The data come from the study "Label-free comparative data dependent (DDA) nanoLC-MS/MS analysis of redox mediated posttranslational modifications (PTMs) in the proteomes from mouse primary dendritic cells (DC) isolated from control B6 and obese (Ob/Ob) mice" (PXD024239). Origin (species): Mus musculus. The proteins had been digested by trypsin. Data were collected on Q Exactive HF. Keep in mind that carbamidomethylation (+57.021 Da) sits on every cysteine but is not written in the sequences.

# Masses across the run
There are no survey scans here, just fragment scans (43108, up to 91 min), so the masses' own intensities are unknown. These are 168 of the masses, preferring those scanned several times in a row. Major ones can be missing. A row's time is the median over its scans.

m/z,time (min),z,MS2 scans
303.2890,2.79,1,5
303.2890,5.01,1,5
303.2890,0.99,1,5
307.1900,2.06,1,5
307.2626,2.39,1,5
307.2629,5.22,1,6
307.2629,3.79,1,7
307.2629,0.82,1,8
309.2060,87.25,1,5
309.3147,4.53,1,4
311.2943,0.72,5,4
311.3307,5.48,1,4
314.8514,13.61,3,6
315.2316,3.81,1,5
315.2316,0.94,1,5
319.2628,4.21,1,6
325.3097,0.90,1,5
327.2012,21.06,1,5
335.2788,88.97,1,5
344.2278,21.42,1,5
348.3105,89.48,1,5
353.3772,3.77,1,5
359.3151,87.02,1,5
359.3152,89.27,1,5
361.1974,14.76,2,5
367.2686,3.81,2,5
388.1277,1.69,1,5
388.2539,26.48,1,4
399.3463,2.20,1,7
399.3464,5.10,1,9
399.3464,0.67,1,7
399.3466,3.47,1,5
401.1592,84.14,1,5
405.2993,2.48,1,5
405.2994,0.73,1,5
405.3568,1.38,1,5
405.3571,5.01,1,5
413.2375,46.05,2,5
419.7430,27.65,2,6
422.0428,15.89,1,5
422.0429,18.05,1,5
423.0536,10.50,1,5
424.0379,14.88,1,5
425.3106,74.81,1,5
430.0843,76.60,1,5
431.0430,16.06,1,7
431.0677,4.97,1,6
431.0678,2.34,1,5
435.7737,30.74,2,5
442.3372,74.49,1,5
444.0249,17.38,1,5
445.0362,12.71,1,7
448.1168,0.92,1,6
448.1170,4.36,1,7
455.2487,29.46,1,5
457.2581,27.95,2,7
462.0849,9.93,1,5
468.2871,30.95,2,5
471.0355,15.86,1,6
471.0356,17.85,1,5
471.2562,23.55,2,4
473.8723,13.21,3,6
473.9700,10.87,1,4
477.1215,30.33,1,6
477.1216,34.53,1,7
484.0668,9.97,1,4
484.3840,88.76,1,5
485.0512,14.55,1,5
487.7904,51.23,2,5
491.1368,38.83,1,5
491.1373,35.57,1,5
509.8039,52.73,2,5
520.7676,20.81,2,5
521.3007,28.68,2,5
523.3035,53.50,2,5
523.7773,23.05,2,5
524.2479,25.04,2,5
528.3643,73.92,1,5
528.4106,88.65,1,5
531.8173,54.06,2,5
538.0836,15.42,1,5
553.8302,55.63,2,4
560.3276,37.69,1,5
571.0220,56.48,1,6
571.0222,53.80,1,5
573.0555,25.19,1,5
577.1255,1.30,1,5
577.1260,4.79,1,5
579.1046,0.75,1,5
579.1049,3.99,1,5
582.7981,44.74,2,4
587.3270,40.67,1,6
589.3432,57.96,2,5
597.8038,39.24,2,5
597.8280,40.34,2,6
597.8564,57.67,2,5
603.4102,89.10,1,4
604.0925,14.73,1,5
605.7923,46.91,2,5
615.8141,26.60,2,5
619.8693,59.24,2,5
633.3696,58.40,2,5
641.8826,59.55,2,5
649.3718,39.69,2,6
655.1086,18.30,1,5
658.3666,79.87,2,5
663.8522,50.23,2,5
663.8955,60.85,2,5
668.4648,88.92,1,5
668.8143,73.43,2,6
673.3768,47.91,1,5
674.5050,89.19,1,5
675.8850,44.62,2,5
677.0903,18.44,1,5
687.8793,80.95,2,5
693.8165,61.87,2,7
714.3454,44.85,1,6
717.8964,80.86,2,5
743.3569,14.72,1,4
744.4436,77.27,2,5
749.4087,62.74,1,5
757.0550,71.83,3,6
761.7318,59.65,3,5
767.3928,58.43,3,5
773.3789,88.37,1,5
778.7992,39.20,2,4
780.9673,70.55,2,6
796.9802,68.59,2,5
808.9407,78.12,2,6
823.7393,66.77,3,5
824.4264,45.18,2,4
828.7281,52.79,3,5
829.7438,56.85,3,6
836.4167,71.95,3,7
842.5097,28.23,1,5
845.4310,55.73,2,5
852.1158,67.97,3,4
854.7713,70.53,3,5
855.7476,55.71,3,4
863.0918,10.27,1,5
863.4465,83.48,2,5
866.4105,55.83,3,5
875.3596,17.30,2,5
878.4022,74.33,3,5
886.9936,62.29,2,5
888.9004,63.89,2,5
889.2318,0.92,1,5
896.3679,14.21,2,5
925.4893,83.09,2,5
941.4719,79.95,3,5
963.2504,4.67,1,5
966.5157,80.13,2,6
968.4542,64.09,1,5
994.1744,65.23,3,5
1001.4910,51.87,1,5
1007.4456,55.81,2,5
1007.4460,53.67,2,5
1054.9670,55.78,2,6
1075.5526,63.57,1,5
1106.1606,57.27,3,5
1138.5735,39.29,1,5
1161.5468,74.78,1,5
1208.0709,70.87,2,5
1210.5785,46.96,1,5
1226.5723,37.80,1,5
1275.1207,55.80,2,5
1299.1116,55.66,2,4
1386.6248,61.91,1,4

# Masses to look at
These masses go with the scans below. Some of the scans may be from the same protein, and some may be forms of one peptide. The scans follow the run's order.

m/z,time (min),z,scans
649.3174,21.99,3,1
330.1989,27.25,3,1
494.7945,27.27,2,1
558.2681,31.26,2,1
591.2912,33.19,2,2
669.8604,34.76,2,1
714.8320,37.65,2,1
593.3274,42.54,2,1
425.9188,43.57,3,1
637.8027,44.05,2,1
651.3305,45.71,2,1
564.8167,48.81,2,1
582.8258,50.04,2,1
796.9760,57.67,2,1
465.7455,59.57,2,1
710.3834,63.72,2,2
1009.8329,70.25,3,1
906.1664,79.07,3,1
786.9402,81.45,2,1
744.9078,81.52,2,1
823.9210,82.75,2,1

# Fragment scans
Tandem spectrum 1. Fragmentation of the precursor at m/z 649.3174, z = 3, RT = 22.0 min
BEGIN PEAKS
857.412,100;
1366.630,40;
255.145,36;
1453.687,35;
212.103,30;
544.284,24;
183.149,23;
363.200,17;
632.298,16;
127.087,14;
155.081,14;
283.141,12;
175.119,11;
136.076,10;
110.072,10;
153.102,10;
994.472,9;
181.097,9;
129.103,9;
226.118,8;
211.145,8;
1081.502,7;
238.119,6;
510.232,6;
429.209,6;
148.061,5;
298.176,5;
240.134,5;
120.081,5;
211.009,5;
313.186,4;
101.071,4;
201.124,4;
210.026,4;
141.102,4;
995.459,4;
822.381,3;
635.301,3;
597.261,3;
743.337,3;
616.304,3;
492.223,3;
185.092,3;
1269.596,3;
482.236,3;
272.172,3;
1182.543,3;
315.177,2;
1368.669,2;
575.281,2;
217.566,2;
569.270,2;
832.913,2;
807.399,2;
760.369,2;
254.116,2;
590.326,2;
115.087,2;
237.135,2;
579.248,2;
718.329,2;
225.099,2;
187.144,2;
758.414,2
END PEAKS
Peptide matches:
* GPGAPISPSTSHPQGPDSTR (99%)
From: Rho GTPase activating protein 4 (Arhgap4, B1AUY3)
Identified fragments: 175.119 y1 | 363.200 y3 | 575.281 y5 | 632.298 y6 | 760.369 y7 | 857.412 y8 | 429.209 y8(2+) | 994.472 y9 | 1081.502 y10 | 1182.543 y11 | 1269.596 y12 | 635.301 y12(2+) | 1366.630 y13 | 1453.687 y14 | 155.081 b2 | 212.103 b3 | 283.141 b4 | 743.337 y7-17 | 718.329 y14-18(2+) | 127.087 a2 | 255.145 a4 | 183.149 int PI-28 | 185.092 int SP | 201.124 int IS | 211.145 int PI | 225.099 int SH | 226.118 int PQ | 298.176 int PIS | 510.232 int PSTSH | 101.071 imm(Q) | 110.072 imm(H)

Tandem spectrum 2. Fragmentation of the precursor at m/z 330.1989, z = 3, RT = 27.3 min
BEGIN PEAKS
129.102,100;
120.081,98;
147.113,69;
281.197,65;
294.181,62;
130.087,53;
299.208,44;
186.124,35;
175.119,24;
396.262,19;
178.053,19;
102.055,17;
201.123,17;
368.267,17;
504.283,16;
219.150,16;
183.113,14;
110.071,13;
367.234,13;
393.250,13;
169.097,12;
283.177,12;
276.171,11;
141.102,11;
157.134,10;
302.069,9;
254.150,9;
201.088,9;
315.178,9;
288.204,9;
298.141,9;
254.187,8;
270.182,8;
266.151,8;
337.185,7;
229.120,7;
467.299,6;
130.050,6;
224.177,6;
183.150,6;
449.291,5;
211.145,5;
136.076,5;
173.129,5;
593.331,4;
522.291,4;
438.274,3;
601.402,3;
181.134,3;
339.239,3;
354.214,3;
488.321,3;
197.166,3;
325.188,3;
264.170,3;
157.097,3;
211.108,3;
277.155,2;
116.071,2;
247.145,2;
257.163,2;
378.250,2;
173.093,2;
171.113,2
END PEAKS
Peptide matches:
* GKLPAEVFK (99%)
From: Bifunctional polynucleotide phosphatase/kinase (Pnkp, Q9JLV6)
Identified fragments: 147.113 y1 | 294.181 y2 | 393.250 y3 | 522.291 y4 | 593.331 y5 | 186.124 b2 | 299.208 b3 | 396.262 b4 | 467.299 b5 | 129.102 y1-18 | 130.087 y1-17 | 276.171 y2-18 | 277.155 y2-17 | 504.283 y4-18 | 337.185 y6-17(2+) | 169.097 b2-17 | 281.197 b3-18 | 141.102 b3-18(2+) | 378.250 b4-18 | 449.291 b5-18 | 368.267 a4 | 173.093 int AE-28 | 183.150 int LP-28 | 201.088 int AE | 201.123 int EV-28 | 211.108 int EV-18 | 211.145 int LP | 219.150 int VF-28 | 229.120 int EV | 247.145 int VF | 298.141 int PAE | 339.239 int KLP | 102.055 imm(E) | 120.081 imm(F)

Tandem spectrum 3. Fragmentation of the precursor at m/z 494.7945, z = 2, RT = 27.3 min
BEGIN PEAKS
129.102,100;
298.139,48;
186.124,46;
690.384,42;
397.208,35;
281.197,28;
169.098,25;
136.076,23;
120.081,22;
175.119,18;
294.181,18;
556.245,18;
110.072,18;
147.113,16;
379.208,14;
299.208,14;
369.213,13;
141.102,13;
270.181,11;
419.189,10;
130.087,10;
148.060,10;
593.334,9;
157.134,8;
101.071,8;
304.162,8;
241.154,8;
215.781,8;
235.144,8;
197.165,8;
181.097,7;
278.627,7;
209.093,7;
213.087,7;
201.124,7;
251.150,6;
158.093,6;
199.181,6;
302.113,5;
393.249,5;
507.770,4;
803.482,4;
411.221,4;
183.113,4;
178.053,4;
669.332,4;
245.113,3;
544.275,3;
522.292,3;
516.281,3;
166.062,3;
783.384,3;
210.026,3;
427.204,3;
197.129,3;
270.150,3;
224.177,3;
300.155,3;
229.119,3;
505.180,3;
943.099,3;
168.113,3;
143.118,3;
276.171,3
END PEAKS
Same neutral mass as scan 2, in a different charge state and at about the same time. The peaks in common include scan 2's b2, b3, y1, y2, y3, y4 and y5.
Peptide matches:
* GKLPAEVFK (99%)
From: Bifunctional polynucleotide phosphatase/kinase (Pnkp, Q9JLV6)
Identified fragments: 147.113 y1 | 294.181 y2 | 393.249 y3 | 522.292 y4 | 593.334 y5 | 690.384 y6 | 186.124 b2 | 299.208 b3 | 129.102 y1-18 | 130.087 y1-17 | 276.171 y2-18 | 168.113 b2-18 | 169.098 b2-17 | 281.197 b3-18 | 298.139 int PAE | 300.155 int AEV | 397.208 int PAEV | 411.221 int LPAE | 544.275 int PAEVF | 120.081 imm(F)

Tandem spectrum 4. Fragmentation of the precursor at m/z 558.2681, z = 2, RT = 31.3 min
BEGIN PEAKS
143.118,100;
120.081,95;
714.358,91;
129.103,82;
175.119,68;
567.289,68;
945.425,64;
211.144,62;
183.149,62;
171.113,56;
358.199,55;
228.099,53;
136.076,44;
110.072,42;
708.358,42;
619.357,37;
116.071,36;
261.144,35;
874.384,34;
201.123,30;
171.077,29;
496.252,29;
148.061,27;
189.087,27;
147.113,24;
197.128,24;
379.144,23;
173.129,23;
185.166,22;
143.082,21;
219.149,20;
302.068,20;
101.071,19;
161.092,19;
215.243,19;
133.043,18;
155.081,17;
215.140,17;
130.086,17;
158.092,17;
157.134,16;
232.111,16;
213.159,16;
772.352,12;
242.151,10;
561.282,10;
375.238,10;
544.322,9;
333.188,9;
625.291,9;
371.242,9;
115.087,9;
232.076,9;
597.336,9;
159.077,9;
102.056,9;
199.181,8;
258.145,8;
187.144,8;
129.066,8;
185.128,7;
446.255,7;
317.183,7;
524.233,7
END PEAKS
Peptide matches:
* AVACFAYTGR (99%)
From: Rho GTPase activating protein 4 (Arhgap4, B1AUY3)
Identified fragments: 175.119 y1 | 333.188 y3 | 496.252 y4 | 567.289 y5 | 714.358 y6 | 874.384 y7 | 945.425 y8 | 171.113 b2 | 242.151 b3 | 158.092 y1-17 | 143.118 a2 | 379.144 int ACF | 120.081 imm(F) | 133.043 imm(C(cam)) | 136.076 imm(Y)

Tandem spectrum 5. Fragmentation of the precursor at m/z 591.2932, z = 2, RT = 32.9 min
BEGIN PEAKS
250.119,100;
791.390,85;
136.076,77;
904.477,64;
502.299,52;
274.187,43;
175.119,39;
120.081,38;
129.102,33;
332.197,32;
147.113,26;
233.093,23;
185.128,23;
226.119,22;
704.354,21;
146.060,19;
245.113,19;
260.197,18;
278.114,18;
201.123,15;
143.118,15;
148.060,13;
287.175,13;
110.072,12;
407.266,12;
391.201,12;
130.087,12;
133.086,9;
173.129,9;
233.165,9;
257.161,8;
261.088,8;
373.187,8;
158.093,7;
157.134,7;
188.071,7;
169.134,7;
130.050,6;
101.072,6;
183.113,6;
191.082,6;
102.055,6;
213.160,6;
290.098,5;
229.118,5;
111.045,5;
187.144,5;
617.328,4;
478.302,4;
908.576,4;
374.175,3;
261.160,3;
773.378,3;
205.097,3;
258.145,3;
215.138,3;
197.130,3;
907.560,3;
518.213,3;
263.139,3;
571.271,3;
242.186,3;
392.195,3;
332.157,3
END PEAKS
Peptide matches:
* NYLSSDVEVR (99%)
From: Glycerol-3-phosphate dehydrogenase, mitochondrial (Gpd2, Q64521)
Identified fragments: 175.119 y1 | 274.187 y2 | 502.299 y4 | 617.328 y5 | 704.354 y6 | 791.390 y7 | 904.477 y8 | 278.114 b2 | 391.201 b3 | 158.093 y1-17 | 257.161 y2-17 | 773.378 y7-18 | 261.088 b2-17 | 373.187 b3-18 | 374.175 b3-17 | 250.119 a2 | 173.129 int LS-28 | 183.113 int LS-18 | 201.123 int LS | 229.118 int VE | 290.098 int SSD | 102.055 imm(E) | 136.076 imm(Y)

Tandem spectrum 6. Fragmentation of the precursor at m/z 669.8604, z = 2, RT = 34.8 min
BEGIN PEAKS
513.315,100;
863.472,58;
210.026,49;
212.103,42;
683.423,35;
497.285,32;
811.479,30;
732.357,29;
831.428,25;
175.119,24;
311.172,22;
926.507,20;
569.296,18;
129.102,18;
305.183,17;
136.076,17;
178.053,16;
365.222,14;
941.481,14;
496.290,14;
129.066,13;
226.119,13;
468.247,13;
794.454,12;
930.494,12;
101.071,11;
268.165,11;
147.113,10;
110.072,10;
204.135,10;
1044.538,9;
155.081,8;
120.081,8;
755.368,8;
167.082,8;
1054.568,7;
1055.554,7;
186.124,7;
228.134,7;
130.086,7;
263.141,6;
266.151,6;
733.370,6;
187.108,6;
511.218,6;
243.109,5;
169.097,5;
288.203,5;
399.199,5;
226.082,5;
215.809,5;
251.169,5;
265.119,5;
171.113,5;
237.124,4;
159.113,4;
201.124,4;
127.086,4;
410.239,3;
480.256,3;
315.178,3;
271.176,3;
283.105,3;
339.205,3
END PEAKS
Peptide matches:
* LGNQDQGIPQLR (99%)
From: GTPase IMAP family member 4 (Gimap4, Q99JY3)
Identified fragments: 175.119 y1 | 288.203 y2 | 513.315 y4 | 683.423 y6 | 811.479 y7 | 926.507 y8 | 1054.568 y9 | 171.113 b2 | 271.176 y2-17 | 496.290 y4-17 | 794.454 y7-17 | 511.218 b5-17 | 268.165 int GIP | 339.205 int IPQ | 101.071 imm(Q)

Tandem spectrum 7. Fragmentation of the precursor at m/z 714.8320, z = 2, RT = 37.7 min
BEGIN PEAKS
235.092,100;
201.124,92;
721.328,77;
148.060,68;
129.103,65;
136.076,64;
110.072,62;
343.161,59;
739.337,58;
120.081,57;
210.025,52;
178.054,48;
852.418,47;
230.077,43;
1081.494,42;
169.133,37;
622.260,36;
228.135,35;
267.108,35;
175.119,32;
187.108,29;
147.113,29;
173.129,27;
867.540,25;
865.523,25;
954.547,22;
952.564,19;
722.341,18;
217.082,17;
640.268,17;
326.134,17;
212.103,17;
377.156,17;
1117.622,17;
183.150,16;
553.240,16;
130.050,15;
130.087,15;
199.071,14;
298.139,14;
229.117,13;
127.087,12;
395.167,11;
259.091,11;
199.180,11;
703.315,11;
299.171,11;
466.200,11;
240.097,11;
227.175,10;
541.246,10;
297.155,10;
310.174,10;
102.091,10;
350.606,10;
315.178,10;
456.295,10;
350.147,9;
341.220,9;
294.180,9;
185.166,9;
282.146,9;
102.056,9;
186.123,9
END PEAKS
Peptide matches:
* HEQASSVLNDISE (99%)
From: THO complex subunit 2 (Thoc2, B1AZI6)
Identified fragments: 148.060 y1 | 235.092 y2 | 267.108 b2 | 395.167 b3 | 466.200 b4 | 553.240 b5 | 640.268 b6 | 739.337 b7 | 852.418 b8 | 1081.494 b10 | 541.246 b10(2+) | 130.050 y1-18 | 217.082 y2-18 | 377.156 b3-18 | 622.260 b6-18 | 721.328 b7-18 | 343.161 int LND | 102.056 imm(E) | 110.072 imm(H)

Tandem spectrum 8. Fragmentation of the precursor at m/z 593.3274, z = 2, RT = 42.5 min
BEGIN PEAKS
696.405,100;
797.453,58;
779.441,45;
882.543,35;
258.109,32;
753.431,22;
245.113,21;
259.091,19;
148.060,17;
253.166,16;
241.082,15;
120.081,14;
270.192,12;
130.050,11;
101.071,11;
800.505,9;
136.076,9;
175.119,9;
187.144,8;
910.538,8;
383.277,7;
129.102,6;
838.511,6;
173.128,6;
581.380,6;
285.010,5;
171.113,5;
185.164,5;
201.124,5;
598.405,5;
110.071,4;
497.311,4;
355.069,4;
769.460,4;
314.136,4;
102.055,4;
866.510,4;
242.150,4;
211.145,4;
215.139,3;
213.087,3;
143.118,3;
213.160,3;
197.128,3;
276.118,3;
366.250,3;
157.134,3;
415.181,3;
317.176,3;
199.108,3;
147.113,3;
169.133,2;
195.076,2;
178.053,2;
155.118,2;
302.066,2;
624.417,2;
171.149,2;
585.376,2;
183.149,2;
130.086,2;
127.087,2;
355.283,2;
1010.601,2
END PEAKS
Peptide matches:
* LRLPTDTLQE (99%)
From: Guanylate-binding protein 9 (Gbp9, Q8BTS3)
Identified fragments: 148.060 y1 | 276.118 y2 | 270.192 b2 | 383.277 b3 | 581.380 b5 | 696.405 b6 | 797.453 b7 | 910.538 b8 | 130.050 y1-18 | 258.109 y2-18 | 259.091 y2-17 | 253.166 b2-17 | 366.250 b3-17 | 779.441 b7-18 | 355.283 a3 | 769.460 a7 | 882.543 a8 | 171.113 int PT-28 | 183.149 int LP-28 | 187.144 int TL-28 | 197.128 int TL-18 | 199.108 int PT | 211.145 int LP | 215.139 int TL | 242.150 int LQ | 314.136 int PTD | 415.181 int PTDT | 101.071 imm(Q) | 102.055 imm(E)

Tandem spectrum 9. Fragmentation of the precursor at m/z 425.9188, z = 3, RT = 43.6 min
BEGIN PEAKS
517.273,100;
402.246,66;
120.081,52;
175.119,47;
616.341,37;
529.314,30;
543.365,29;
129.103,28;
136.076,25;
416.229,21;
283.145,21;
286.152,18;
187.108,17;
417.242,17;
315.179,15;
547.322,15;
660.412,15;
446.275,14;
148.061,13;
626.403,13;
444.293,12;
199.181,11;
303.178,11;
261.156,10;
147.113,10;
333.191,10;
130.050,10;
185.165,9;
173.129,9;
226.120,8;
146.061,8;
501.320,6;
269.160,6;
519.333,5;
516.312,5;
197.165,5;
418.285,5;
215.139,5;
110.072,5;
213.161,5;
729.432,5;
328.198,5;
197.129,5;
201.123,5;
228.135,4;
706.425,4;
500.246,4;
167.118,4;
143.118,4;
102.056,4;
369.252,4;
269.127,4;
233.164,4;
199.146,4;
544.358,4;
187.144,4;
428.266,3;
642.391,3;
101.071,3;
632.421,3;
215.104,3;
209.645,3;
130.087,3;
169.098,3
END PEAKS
Peptide matches:
* KGFITIVDVQR (99%)
From: Glycerol-3-phosphate dehydrogenase, mitochondrial (Gpd2, Q64521)
Identified fragments: 175.119 y1 | 303.178 y2 | 402.246 y3 | 517.273 y4 | 616.341 y5 | 729.432 y6 | 333.191 b3 | 446.275 b4 | 547.322 b5 | 660.412 b6 | 286.152 y2-17 | 500.246 y4-17 | 169.098 b2-17 | 315.179 b3-18 | 428.266 b4-18 | 529.314 b5-18 | 642.391 b6-18 | 418.285 a4 | 185.165 int IV-28 | 187.108 int VD-28 | 187.144 int IT-28 | 197.129 int IT-18 | 213.161 int IV | 215.104 int VD | 215.139 int IT | 228.135 int VQ | 101.071 imm(Q) | 120.081 imm(F)

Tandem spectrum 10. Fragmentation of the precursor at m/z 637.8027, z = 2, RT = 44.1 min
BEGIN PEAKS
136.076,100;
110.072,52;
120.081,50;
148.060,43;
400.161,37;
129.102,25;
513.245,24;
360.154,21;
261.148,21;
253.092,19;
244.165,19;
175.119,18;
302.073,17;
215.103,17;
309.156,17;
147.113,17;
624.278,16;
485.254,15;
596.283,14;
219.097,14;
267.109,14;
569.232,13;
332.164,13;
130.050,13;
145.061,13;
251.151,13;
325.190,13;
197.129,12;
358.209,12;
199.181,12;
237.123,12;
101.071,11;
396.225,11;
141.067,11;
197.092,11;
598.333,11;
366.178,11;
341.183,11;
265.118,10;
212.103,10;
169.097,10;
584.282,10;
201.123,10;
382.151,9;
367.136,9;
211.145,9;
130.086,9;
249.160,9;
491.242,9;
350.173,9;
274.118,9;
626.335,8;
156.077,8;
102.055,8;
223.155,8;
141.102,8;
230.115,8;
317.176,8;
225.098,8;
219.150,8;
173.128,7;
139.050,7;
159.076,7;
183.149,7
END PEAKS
Peptide matches:
* GSGTQLFDHIAE (30%)
From: Hexokinase-2 (Hk2, O08528), if the peptide is right
Identified fragments: 148.060 y1 | 219.097 y2 | 366.178 y6(2+) | 145.061 b2 | 130.050 y1-18 | 101.071 imm(Q) | 102.055 imm(E) | 110.072 imm(H) | 120.081 imm(F)

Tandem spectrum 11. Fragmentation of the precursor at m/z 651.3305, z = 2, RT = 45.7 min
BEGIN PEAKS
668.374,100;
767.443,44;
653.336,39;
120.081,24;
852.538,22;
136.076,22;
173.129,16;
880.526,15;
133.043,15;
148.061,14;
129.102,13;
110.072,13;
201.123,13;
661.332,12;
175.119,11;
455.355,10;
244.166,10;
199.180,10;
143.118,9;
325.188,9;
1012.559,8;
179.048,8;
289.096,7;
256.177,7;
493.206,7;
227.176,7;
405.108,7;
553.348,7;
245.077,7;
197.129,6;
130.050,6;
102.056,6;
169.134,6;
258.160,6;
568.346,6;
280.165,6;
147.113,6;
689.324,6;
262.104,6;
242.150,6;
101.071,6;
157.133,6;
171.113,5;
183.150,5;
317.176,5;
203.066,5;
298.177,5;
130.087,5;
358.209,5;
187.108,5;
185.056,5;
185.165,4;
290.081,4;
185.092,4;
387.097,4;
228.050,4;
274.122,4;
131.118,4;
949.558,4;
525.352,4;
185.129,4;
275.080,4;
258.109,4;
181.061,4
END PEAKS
Peptide matches:
* RVPSIDVLCNE (99%)
From: THO complex subunit 2 (Thoc2, B1AZI6)
Identified fragments: 148.061 y1 | 262.104 y2 | 256.177 b2 | 553.348 b5 | 668.374 b6 | 767.443 b7 | 880.526 b8 | 130.050 y1-18 | 245.077 y2-17 | 405.108 y3-17 | 525.352 a5 | 280.165 int PSI-18 | 298.177 int PSI | 102.056 imm(E) | 133.043 imm(C(cam))

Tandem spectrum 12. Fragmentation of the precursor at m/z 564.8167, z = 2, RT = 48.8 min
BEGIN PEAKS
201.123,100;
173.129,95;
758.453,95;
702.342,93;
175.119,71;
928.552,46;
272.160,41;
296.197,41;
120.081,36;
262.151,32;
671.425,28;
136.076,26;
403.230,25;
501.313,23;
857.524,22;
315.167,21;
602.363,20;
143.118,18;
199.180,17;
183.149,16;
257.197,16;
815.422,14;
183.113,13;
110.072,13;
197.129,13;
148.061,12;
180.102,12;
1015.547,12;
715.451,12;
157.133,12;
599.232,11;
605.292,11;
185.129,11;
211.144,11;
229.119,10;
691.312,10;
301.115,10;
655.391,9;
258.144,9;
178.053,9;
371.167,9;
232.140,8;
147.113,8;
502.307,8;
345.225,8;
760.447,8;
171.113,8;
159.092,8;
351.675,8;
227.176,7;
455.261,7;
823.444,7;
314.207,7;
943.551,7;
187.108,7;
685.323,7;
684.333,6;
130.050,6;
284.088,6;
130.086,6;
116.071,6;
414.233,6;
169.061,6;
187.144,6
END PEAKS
Peptide matches:
* ISLLPSDIDR (99%)
From: Glycerol-3-phosphate dehydrogenase, mitochondrial (Gpd2, Q64521)
Identified fragments: 175.119 y1 | 403.230 y3 | 605.292 y5 | 702.342 y6 | 351.675 y6(2+) | 815.422 y7 | 1015.547 y9 | 201.123 b2 | 314.207 b3 | 684.333 y6-18 | 183.113 b2-18 | 296.197 b3-18 | 173.129 a2

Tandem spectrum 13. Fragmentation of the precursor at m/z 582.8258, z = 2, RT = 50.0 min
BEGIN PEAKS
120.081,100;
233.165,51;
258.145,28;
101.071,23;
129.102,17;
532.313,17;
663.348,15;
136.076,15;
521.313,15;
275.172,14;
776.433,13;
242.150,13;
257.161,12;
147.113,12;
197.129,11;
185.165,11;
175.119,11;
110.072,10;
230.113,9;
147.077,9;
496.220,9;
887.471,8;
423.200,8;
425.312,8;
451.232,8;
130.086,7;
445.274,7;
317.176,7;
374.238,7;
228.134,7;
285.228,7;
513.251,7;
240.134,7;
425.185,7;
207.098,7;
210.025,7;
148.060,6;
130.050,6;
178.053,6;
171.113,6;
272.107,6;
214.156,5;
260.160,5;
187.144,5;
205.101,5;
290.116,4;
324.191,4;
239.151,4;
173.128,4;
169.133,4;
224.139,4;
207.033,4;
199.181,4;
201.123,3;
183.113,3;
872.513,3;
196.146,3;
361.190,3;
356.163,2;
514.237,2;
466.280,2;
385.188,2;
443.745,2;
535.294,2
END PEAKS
Peptide matches:
* FLQLMSAVQK (99%)
From: Glycerol-3-phosphate dehydrogenase, mitochondrial (Gpd2, Q64521)
Identified fragments: 147.113 y1 | 275.172 y2 | 374.238 y3 | 445.274 y4 | 532.313 y5 | 663.348 y6 | 776.433 y7 | 129.102 y1-18 | 130.086 y1-17 | 257.161 y2-18 | 258.145 y2-17 | 887.471 y8-17 | 443.745 y8-18(2+) | 233.165 a2 | 171.113 int AV | 214.156 int LQ-28 | 228.134 int VQ | 242.150 int LQ | 272.107 int MSA-18 | 290.116 int MSA | 101.071 imm(Q) | 120.081 imm(F)

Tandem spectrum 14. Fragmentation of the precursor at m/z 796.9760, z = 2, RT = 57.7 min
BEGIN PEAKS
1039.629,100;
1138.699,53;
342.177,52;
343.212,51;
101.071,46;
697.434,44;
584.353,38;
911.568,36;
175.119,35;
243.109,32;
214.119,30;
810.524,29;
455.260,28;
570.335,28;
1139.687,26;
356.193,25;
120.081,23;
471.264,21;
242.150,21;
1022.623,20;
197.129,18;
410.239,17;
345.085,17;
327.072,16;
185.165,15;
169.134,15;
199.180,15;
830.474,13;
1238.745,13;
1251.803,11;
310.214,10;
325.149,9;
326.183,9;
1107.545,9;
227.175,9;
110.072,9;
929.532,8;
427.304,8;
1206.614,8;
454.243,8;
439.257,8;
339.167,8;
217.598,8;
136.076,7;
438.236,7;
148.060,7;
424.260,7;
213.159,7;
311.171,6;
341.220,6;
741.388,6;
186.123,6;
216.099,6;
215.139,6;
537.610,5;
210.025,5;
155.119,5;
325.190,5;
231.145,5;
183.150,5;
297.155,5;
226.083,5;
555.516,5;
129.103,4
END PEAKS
Peptide matches:
* VNQLVQTLILQPAR (99%)
From: Rho GTPase activating protein 4 (Arhgap4, B1AUY3)
Identified fragments: 175.119 y1 | 343.212 y3 | 471.264 y4 | 584.353 y5 | 697.434 y6 | 810.524 y7 | 911.568 y8 | 1039.629 y9 | 1138.699 y10 | 214.119 b2 | 342.177 b3 | 455.260 b4 | 326.183 y3-17 | 454.243 y4-17 | 325.149 b3-17 | 438.236 b4-17 | 186.123 a2 | 185.165 int LV-28 | 197.129 int TL-18 | 199.180 int LI-28 | 213.159 int LV | 215.139 int TL | 227.175 int LI | 242.150 int QL | 243.109 int NQ | 297.155 int QPA | 341.220 int QLV | 356.193 int NQL | 410.239 int LQPA | 101.071 imm(Q)

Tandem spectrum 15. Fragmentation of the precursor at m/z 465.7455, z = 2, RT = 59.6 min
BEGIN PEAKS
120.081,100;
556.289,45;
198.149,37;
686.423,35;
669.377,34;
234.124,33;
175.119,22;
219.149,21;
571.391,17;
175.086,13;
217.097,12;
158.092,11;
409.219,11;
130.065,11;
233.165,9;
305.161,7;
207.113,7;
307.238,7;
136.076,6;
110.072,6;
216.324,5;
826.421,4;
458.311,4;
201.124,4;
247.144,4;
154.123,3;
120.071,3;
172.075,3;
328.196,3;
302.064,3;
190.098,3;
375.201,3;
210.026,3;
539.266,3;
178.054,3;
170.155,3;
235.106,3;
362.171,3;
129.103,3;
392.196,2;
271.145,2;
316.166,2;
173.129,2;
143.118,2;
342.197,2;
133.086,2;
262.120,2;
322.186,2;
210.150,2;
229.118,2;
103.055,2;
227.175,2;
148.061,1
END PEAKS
Peptide matches:
* NFIFSFR (95%)
From: Interferon-induced very large GTPase 1 (Gvin1, Q80SU7)
Identified fragments: 175.119 y1 | 322.186 y2 | 409.219 y3 | 556.289 y4 | 669.377 y5 | 262.120 b2 | 375.201 b3 | 158.092 y1-17 | 305.161 y2-17 | 392.196 y3-17 | 539.266 y4-17 | 234.124 a2 | 207.113 int FS-28 | 217.097 int FS-18 | 235.106 int FS | 120.081 imm(F)

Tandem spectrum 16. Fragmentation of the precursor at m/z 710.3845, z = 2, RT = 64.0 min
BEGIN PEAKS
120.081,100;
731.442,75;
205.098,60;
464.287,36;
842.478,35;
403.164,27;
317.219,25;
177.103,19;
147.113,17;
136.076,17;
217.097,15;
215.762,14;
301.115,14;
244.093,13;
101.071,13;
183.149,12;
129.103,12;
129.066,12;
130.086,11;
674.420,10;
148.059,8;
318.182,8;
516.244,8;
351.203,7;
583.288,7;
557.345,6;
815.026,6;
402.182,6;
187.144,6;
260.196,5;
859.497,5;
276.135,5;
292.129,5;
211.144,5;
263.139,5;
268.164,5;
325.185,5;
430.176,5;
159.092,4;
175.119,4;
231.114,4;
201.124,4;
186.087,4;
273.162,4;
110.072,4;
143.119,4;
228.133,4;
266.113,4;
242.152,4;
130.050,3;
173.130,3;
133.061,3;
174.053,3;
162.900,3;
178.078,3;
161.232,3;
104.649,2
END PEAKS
Peptide matches:
* FGAGDLQGPLFGLK (99%)
From: DnaJ homolog subfamily C member 11 (Dnajc11, Q5U458)
Identified fragments: 147.113 y1 | 260.196 y2 | 317.219 y3 | 464.287 y4 | 674.420 y6 | 731.442 y7 | 859.497 y8 | 205.098 b2 | 276.135 b3 | 129.103 y1-18 | 130.086 y1-17 | 842.478 y8-17 | 430.176 b5-18 | 177.103 a2 | 129.066 int GA | 183.149 int PL-28 | 186.087 int QG | 211.144 int PL | 242.152 int LQ | 244.093 int AGD | 268.164 int GPL | 301.115 int GAGD | 318.182 int LFG | 101.071 imm(Q) | 120.081 imm(F)

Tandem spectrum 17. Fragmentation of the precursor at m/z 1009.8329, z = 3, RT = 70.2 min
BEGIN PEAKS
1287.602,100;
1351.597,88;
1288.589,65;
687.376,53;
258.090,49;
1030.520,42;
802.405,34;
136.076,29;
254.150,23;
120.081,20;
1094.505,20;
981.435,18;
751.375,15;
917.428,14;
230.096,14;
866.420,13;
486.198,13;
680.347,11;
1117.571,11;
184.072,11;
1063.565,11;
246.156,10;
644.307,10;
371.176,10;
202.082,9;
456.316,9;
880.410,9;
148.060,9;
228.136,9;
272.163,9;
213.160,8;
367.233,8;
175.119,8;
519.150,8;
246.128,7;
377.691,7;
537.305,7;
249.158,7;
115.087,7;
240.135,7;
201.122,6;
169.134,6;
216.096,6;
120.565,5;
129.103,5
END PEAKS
Peptide matches:
* LGTLVTTYVDAINSGAVPCLDDAM[Oxidation]TSVAR selected as M+1 (90%)
From: Guanylate-binding protein 9 (Gbp9, Q8BTS3)
Identified fragments: 175.119 y1 | 246.156 y2 | 680.347 y6 | 751.375 y7 | 866.420 y8 | 981.435 y9 | 1094.505 y10 | 1351.597 y12 | 272.163 b3 | 1063.565 b10 | 687.376 y7-64 | 802.405 y8-64 | 917.428 y9-64 | 1030.520 y10-64 | 1287.602 y12-64 | 254.150 b3-18 | 367.233 b4-18 | 216.096 int SGA | 371.176 int PCL | 486.198 int PCLD | 136.076 imm(Y)

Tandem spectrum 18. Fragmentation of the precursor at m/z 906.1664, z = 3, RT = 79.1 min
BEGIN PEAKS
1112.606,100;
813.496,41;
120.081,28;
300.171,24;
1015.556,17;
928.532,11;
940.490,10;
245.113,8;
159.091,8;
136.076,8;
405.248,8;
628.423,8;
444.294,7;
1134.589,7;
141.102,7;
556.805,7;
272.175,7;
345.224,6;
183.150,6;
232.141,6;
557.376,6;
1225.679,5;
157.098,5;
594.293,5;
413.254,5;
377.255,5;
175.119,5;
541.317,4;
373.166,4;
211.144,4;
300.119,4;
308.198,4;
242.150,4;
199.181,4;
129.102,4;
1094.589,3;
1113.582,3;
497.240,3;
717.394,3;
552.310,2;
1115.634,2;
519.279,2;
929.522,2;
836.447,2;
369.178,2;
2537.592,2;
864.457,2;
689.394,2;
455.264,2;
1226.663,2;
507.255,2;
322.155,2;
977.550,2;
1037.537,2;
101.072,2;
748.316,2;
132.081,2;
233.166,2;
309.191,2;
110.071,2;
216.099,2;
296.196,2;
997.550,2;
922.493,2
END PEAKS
Peptide matches:
* LWLQSPTGGPPPIFLPSDGQALVLGR (99%)
From: Bifunctional polynucleotide phosphatase/kinase (Pnkp, Q9JLV6)
Identified fragments: 175.119 y1 | 232.141 y2 | 345.224 y3 | 444.294 y4 | 557.376 y5 | 628.423 y6 | 813.496 y8 | 928.532 y9 | 1015.556 y10 | 1112.606 y11 | 556.805 y11(2+) | 1225.679 y12 | 300.171 b2 | 413.254 b3 | 541.317 b4 | 940.490 b9 | 1037.537 b10 | 1134.589 b11 | 997.550 y10-18 | 1094.589 y11-18 | 922.493 b9-18 | 272.175 a2 | 183.150 int PI-28 | 211.144 int PI | 216.099 int QS | 242.150 int LQ | 300.119 int PSD | 308.198 int PPI | 405.248 int PPPI | 455.264 int PPIF | 507.255 int PTGGPP | 101.072 imm(Q) | 120.081 imm(F) | 159.091 imm(W)

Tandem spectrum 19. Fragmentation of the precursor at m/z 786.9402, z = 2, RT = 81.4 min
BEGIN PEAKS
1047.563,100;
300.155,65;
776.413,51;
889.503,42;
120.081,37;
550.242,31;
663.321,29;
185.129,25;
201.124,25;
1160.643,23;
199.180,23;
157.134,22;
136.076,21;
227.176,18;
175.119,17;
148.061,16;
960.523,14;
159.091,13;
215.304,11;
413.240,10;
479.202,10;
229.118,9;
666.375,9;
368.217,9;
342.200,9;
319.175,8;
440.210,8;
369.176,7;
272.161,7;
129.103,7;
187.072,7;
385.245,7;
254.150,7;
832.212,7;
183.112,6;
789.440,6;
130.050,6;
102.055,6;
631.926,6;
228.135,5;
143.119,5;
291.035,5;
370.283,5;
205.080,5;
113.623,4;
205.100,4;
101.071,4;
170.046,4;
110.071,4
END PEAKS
Peptide matches:
* ALDLLSALILACGSR (99%)
From: Proline-, glutamic acid- and leucine-rich protein 1 (Pelp1, Q9DBD5)
Identified fragments: 175.119 y1 | 319.175 y3 | 479.202 y4 | 550.242 y5 | 663.321 y6 | 776.413 y7 | 889.503 y8 | 960.523 y9 | 1047.563 y10 | 1160.643 y11 | 185.129 b2 | 300.155 b3 | 413.240 b4 | 666.375 b7-18 | 157.134 a2 | 272.161 a3 | 385.245 a4 | 183.112 int LS-18 | 199.180 int LL-28 | 201.124 int LS | 227.176 int LL | 229.118 int LD | 342.200 int LDL

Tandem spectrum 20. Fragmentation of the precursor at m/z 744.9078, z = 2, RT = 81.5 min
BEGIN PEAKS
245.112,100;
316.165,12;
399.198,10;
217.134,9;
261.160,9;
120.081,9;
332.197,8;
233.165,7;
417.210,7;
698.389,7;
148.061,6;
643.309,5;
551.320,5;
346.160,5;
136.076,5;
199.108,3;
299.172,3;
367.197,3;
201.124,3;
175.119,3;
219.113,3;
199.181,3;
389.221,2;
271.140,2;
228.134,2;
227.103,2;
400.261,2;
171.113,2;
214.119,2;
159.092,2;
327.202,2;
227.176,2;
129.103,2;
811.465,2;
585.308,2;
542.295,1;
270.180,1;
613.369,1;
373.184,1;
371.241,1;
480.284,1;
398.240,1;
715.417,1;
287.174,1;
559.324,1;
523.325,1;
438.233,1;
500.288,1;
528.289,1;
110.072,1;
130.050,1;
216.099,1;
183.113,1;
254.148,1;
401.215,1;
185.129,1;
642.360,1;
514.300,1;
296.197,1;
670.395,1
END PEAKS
Peptide matches:
* LFALNVGLPFATPE (99%)
From: Bifunctional polynucleotide phosphatase/kinase (Pnkp, Q9JLV6)
Identified fragments: 148.061 y1 | 245.112 y2 | 346.160 y3 | 261.160 b2 | 332.197 b3 | 559.324 b5 | 715.417 b7 | 130.050 y1-18 | 227.103 y2-18 | 643.309 y6-18 | 542.295 b5-17 | 698.389 b7-17 | 811.465 b8-17 | 233.165 a2 | 171.113 int GL | 185.129 int AL | 199.108 int TP | 214.119 int NV | 219.113 int FA | 228.134 int LN | 270.180 int VGL | 271.140 int NVG | 299.172 int ALN | 316.165 int PFA | 327.202 int LNV | 398.240 int ALNV | 417.210 int PFAT | 120.081 imm(F)

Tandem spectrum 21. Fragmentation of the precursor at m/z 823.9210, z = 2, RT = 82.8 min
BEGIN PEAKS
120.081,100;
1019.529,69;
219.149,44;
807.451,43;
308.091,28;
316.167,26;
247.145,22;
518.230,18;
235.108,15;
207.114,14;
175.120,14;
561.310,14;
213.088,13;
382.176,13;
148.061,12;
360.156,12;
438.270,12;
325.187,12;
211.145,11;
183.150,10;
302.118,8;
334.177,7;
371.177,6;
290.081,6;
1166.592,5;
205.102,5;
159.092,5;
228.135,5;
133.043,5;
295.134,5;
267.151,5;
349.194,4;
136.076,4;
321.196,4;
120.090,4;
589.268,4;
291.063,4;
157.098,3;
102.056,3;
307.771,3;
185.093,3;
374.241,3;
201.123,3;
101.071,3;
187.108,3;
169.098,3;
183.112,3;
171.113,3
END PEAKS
Peptide matches:
* FVSFFPDFVWTVR (99%)
From: Guanylate-binding protein 9 (Gbp9, Q8BTS3) (or a close relative)
Identified fragments: 175.120 y1 | 561.310 y4 | 807.451 y6 | 1019.529 y8 | 1166.592 y9 | 247.145 b2 | 334.177 b3 | 316.167 b3-18 | 219.149 a2 | 169.098 int VS-18 | 183.112 int TV-18 | 185.093 int PD-28 | 187.108 int VS | 201.123 int TV | 207.114 int SF-28 | 213.088 int PD | 235.108 int SF | 360.156 int FPD | 382.176 int SFF | 120.081 imm(F) | 159.092 imm(W)

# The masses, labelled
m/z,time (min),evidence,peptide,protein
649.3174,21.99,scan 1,GPGAPISPSTSHPQGPDSTR,Arhgap4
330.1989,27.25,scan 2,GKLPAEVFK,Pnkp
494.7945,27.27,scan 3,GKLPAEVFK,Pnkp
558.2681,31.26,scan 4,AVACFAYTGR,Arhgap4
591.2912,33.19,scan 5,NYLSSDVEVR,Gpd2
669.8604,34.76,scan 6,LGNQDQGIPQLR,Gimap4
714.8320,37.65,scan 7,HEQASSVLNDISE,Thoc2
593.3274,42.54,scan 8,LRLPTDTLQE,Gbp9
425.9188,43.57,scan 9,KGFITIVDVQR,Gpd2
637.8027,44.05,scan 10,GSGTQLFDHIAE (only a guess),"Hk2, if the peptide is right"
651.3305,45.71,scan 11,RVPSIDVLCNE,Thoc2
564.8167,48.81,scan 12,ISLLPSDIDR,Gpd2
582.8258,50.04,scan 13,FLQLMSAVQK,Gpd2
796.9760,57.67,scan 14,VNQLVQTLILQPAR,Arhgap4
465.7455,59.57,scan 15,NFIFSFR,Gvin1
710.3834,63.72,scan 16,FGAGDLQGPLFGLK,Dnajc11
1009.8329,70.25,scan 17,LGTLVTTYVDAINSGAVPCLDDAM[Oxidation]TSVAR selected as M+1,Gbp9
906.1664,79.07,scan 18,LWLQSPTGGPPPIFLPSDGQALVLGR,Pnkp
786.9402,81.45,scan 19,ALDLLSALILACGSR,Pelp1
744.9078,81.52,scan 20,LFALNVGLPFATPE,Pnkp
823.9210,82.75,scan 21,FVSFFPDFVWTVR,Gbp9 (or a close relative)

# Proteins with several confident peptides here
- Scans 1, 4 and 14: 3 peptides of Rho GTPase activating protein 4 (Arhgap4, B1AUY3). These scans cover residues 701-714, 772-781 and 943-962 of its 965 residues.
- Scans 2, 3, 18 and 20: 3 peptides of Bifunctional polynucleotide phosphatase/kinase (Pnkp, Q9JLV6). These scans cover residues 10-35, 224-232 and 311-324 of its 522 residues.
- Scans 5, 9, 12 and 13: 4 peptides of Glycerol-3-phosphate dehydrogenase, mitochondrial (Gpd2, Q64521). These scans cover residues 381-390, 618-627, 640-650 and 684-693 of its 727 residues.
- Scans 7 and 11: 2 peptides of THO complex subunit 2 (Thoc2, B1AZI6). These scans cover residues 63-75 and 796-806 of its 1594 residues.
- Scans 8, 17 and 21: 3 peptides of Guanylate-binding protein 9 (Gbp9, Q8BTS3). These scans cover residues 167-179, 290-318 and 340-349 of its 619 residues. 1 of the peptides could also come from a close relative.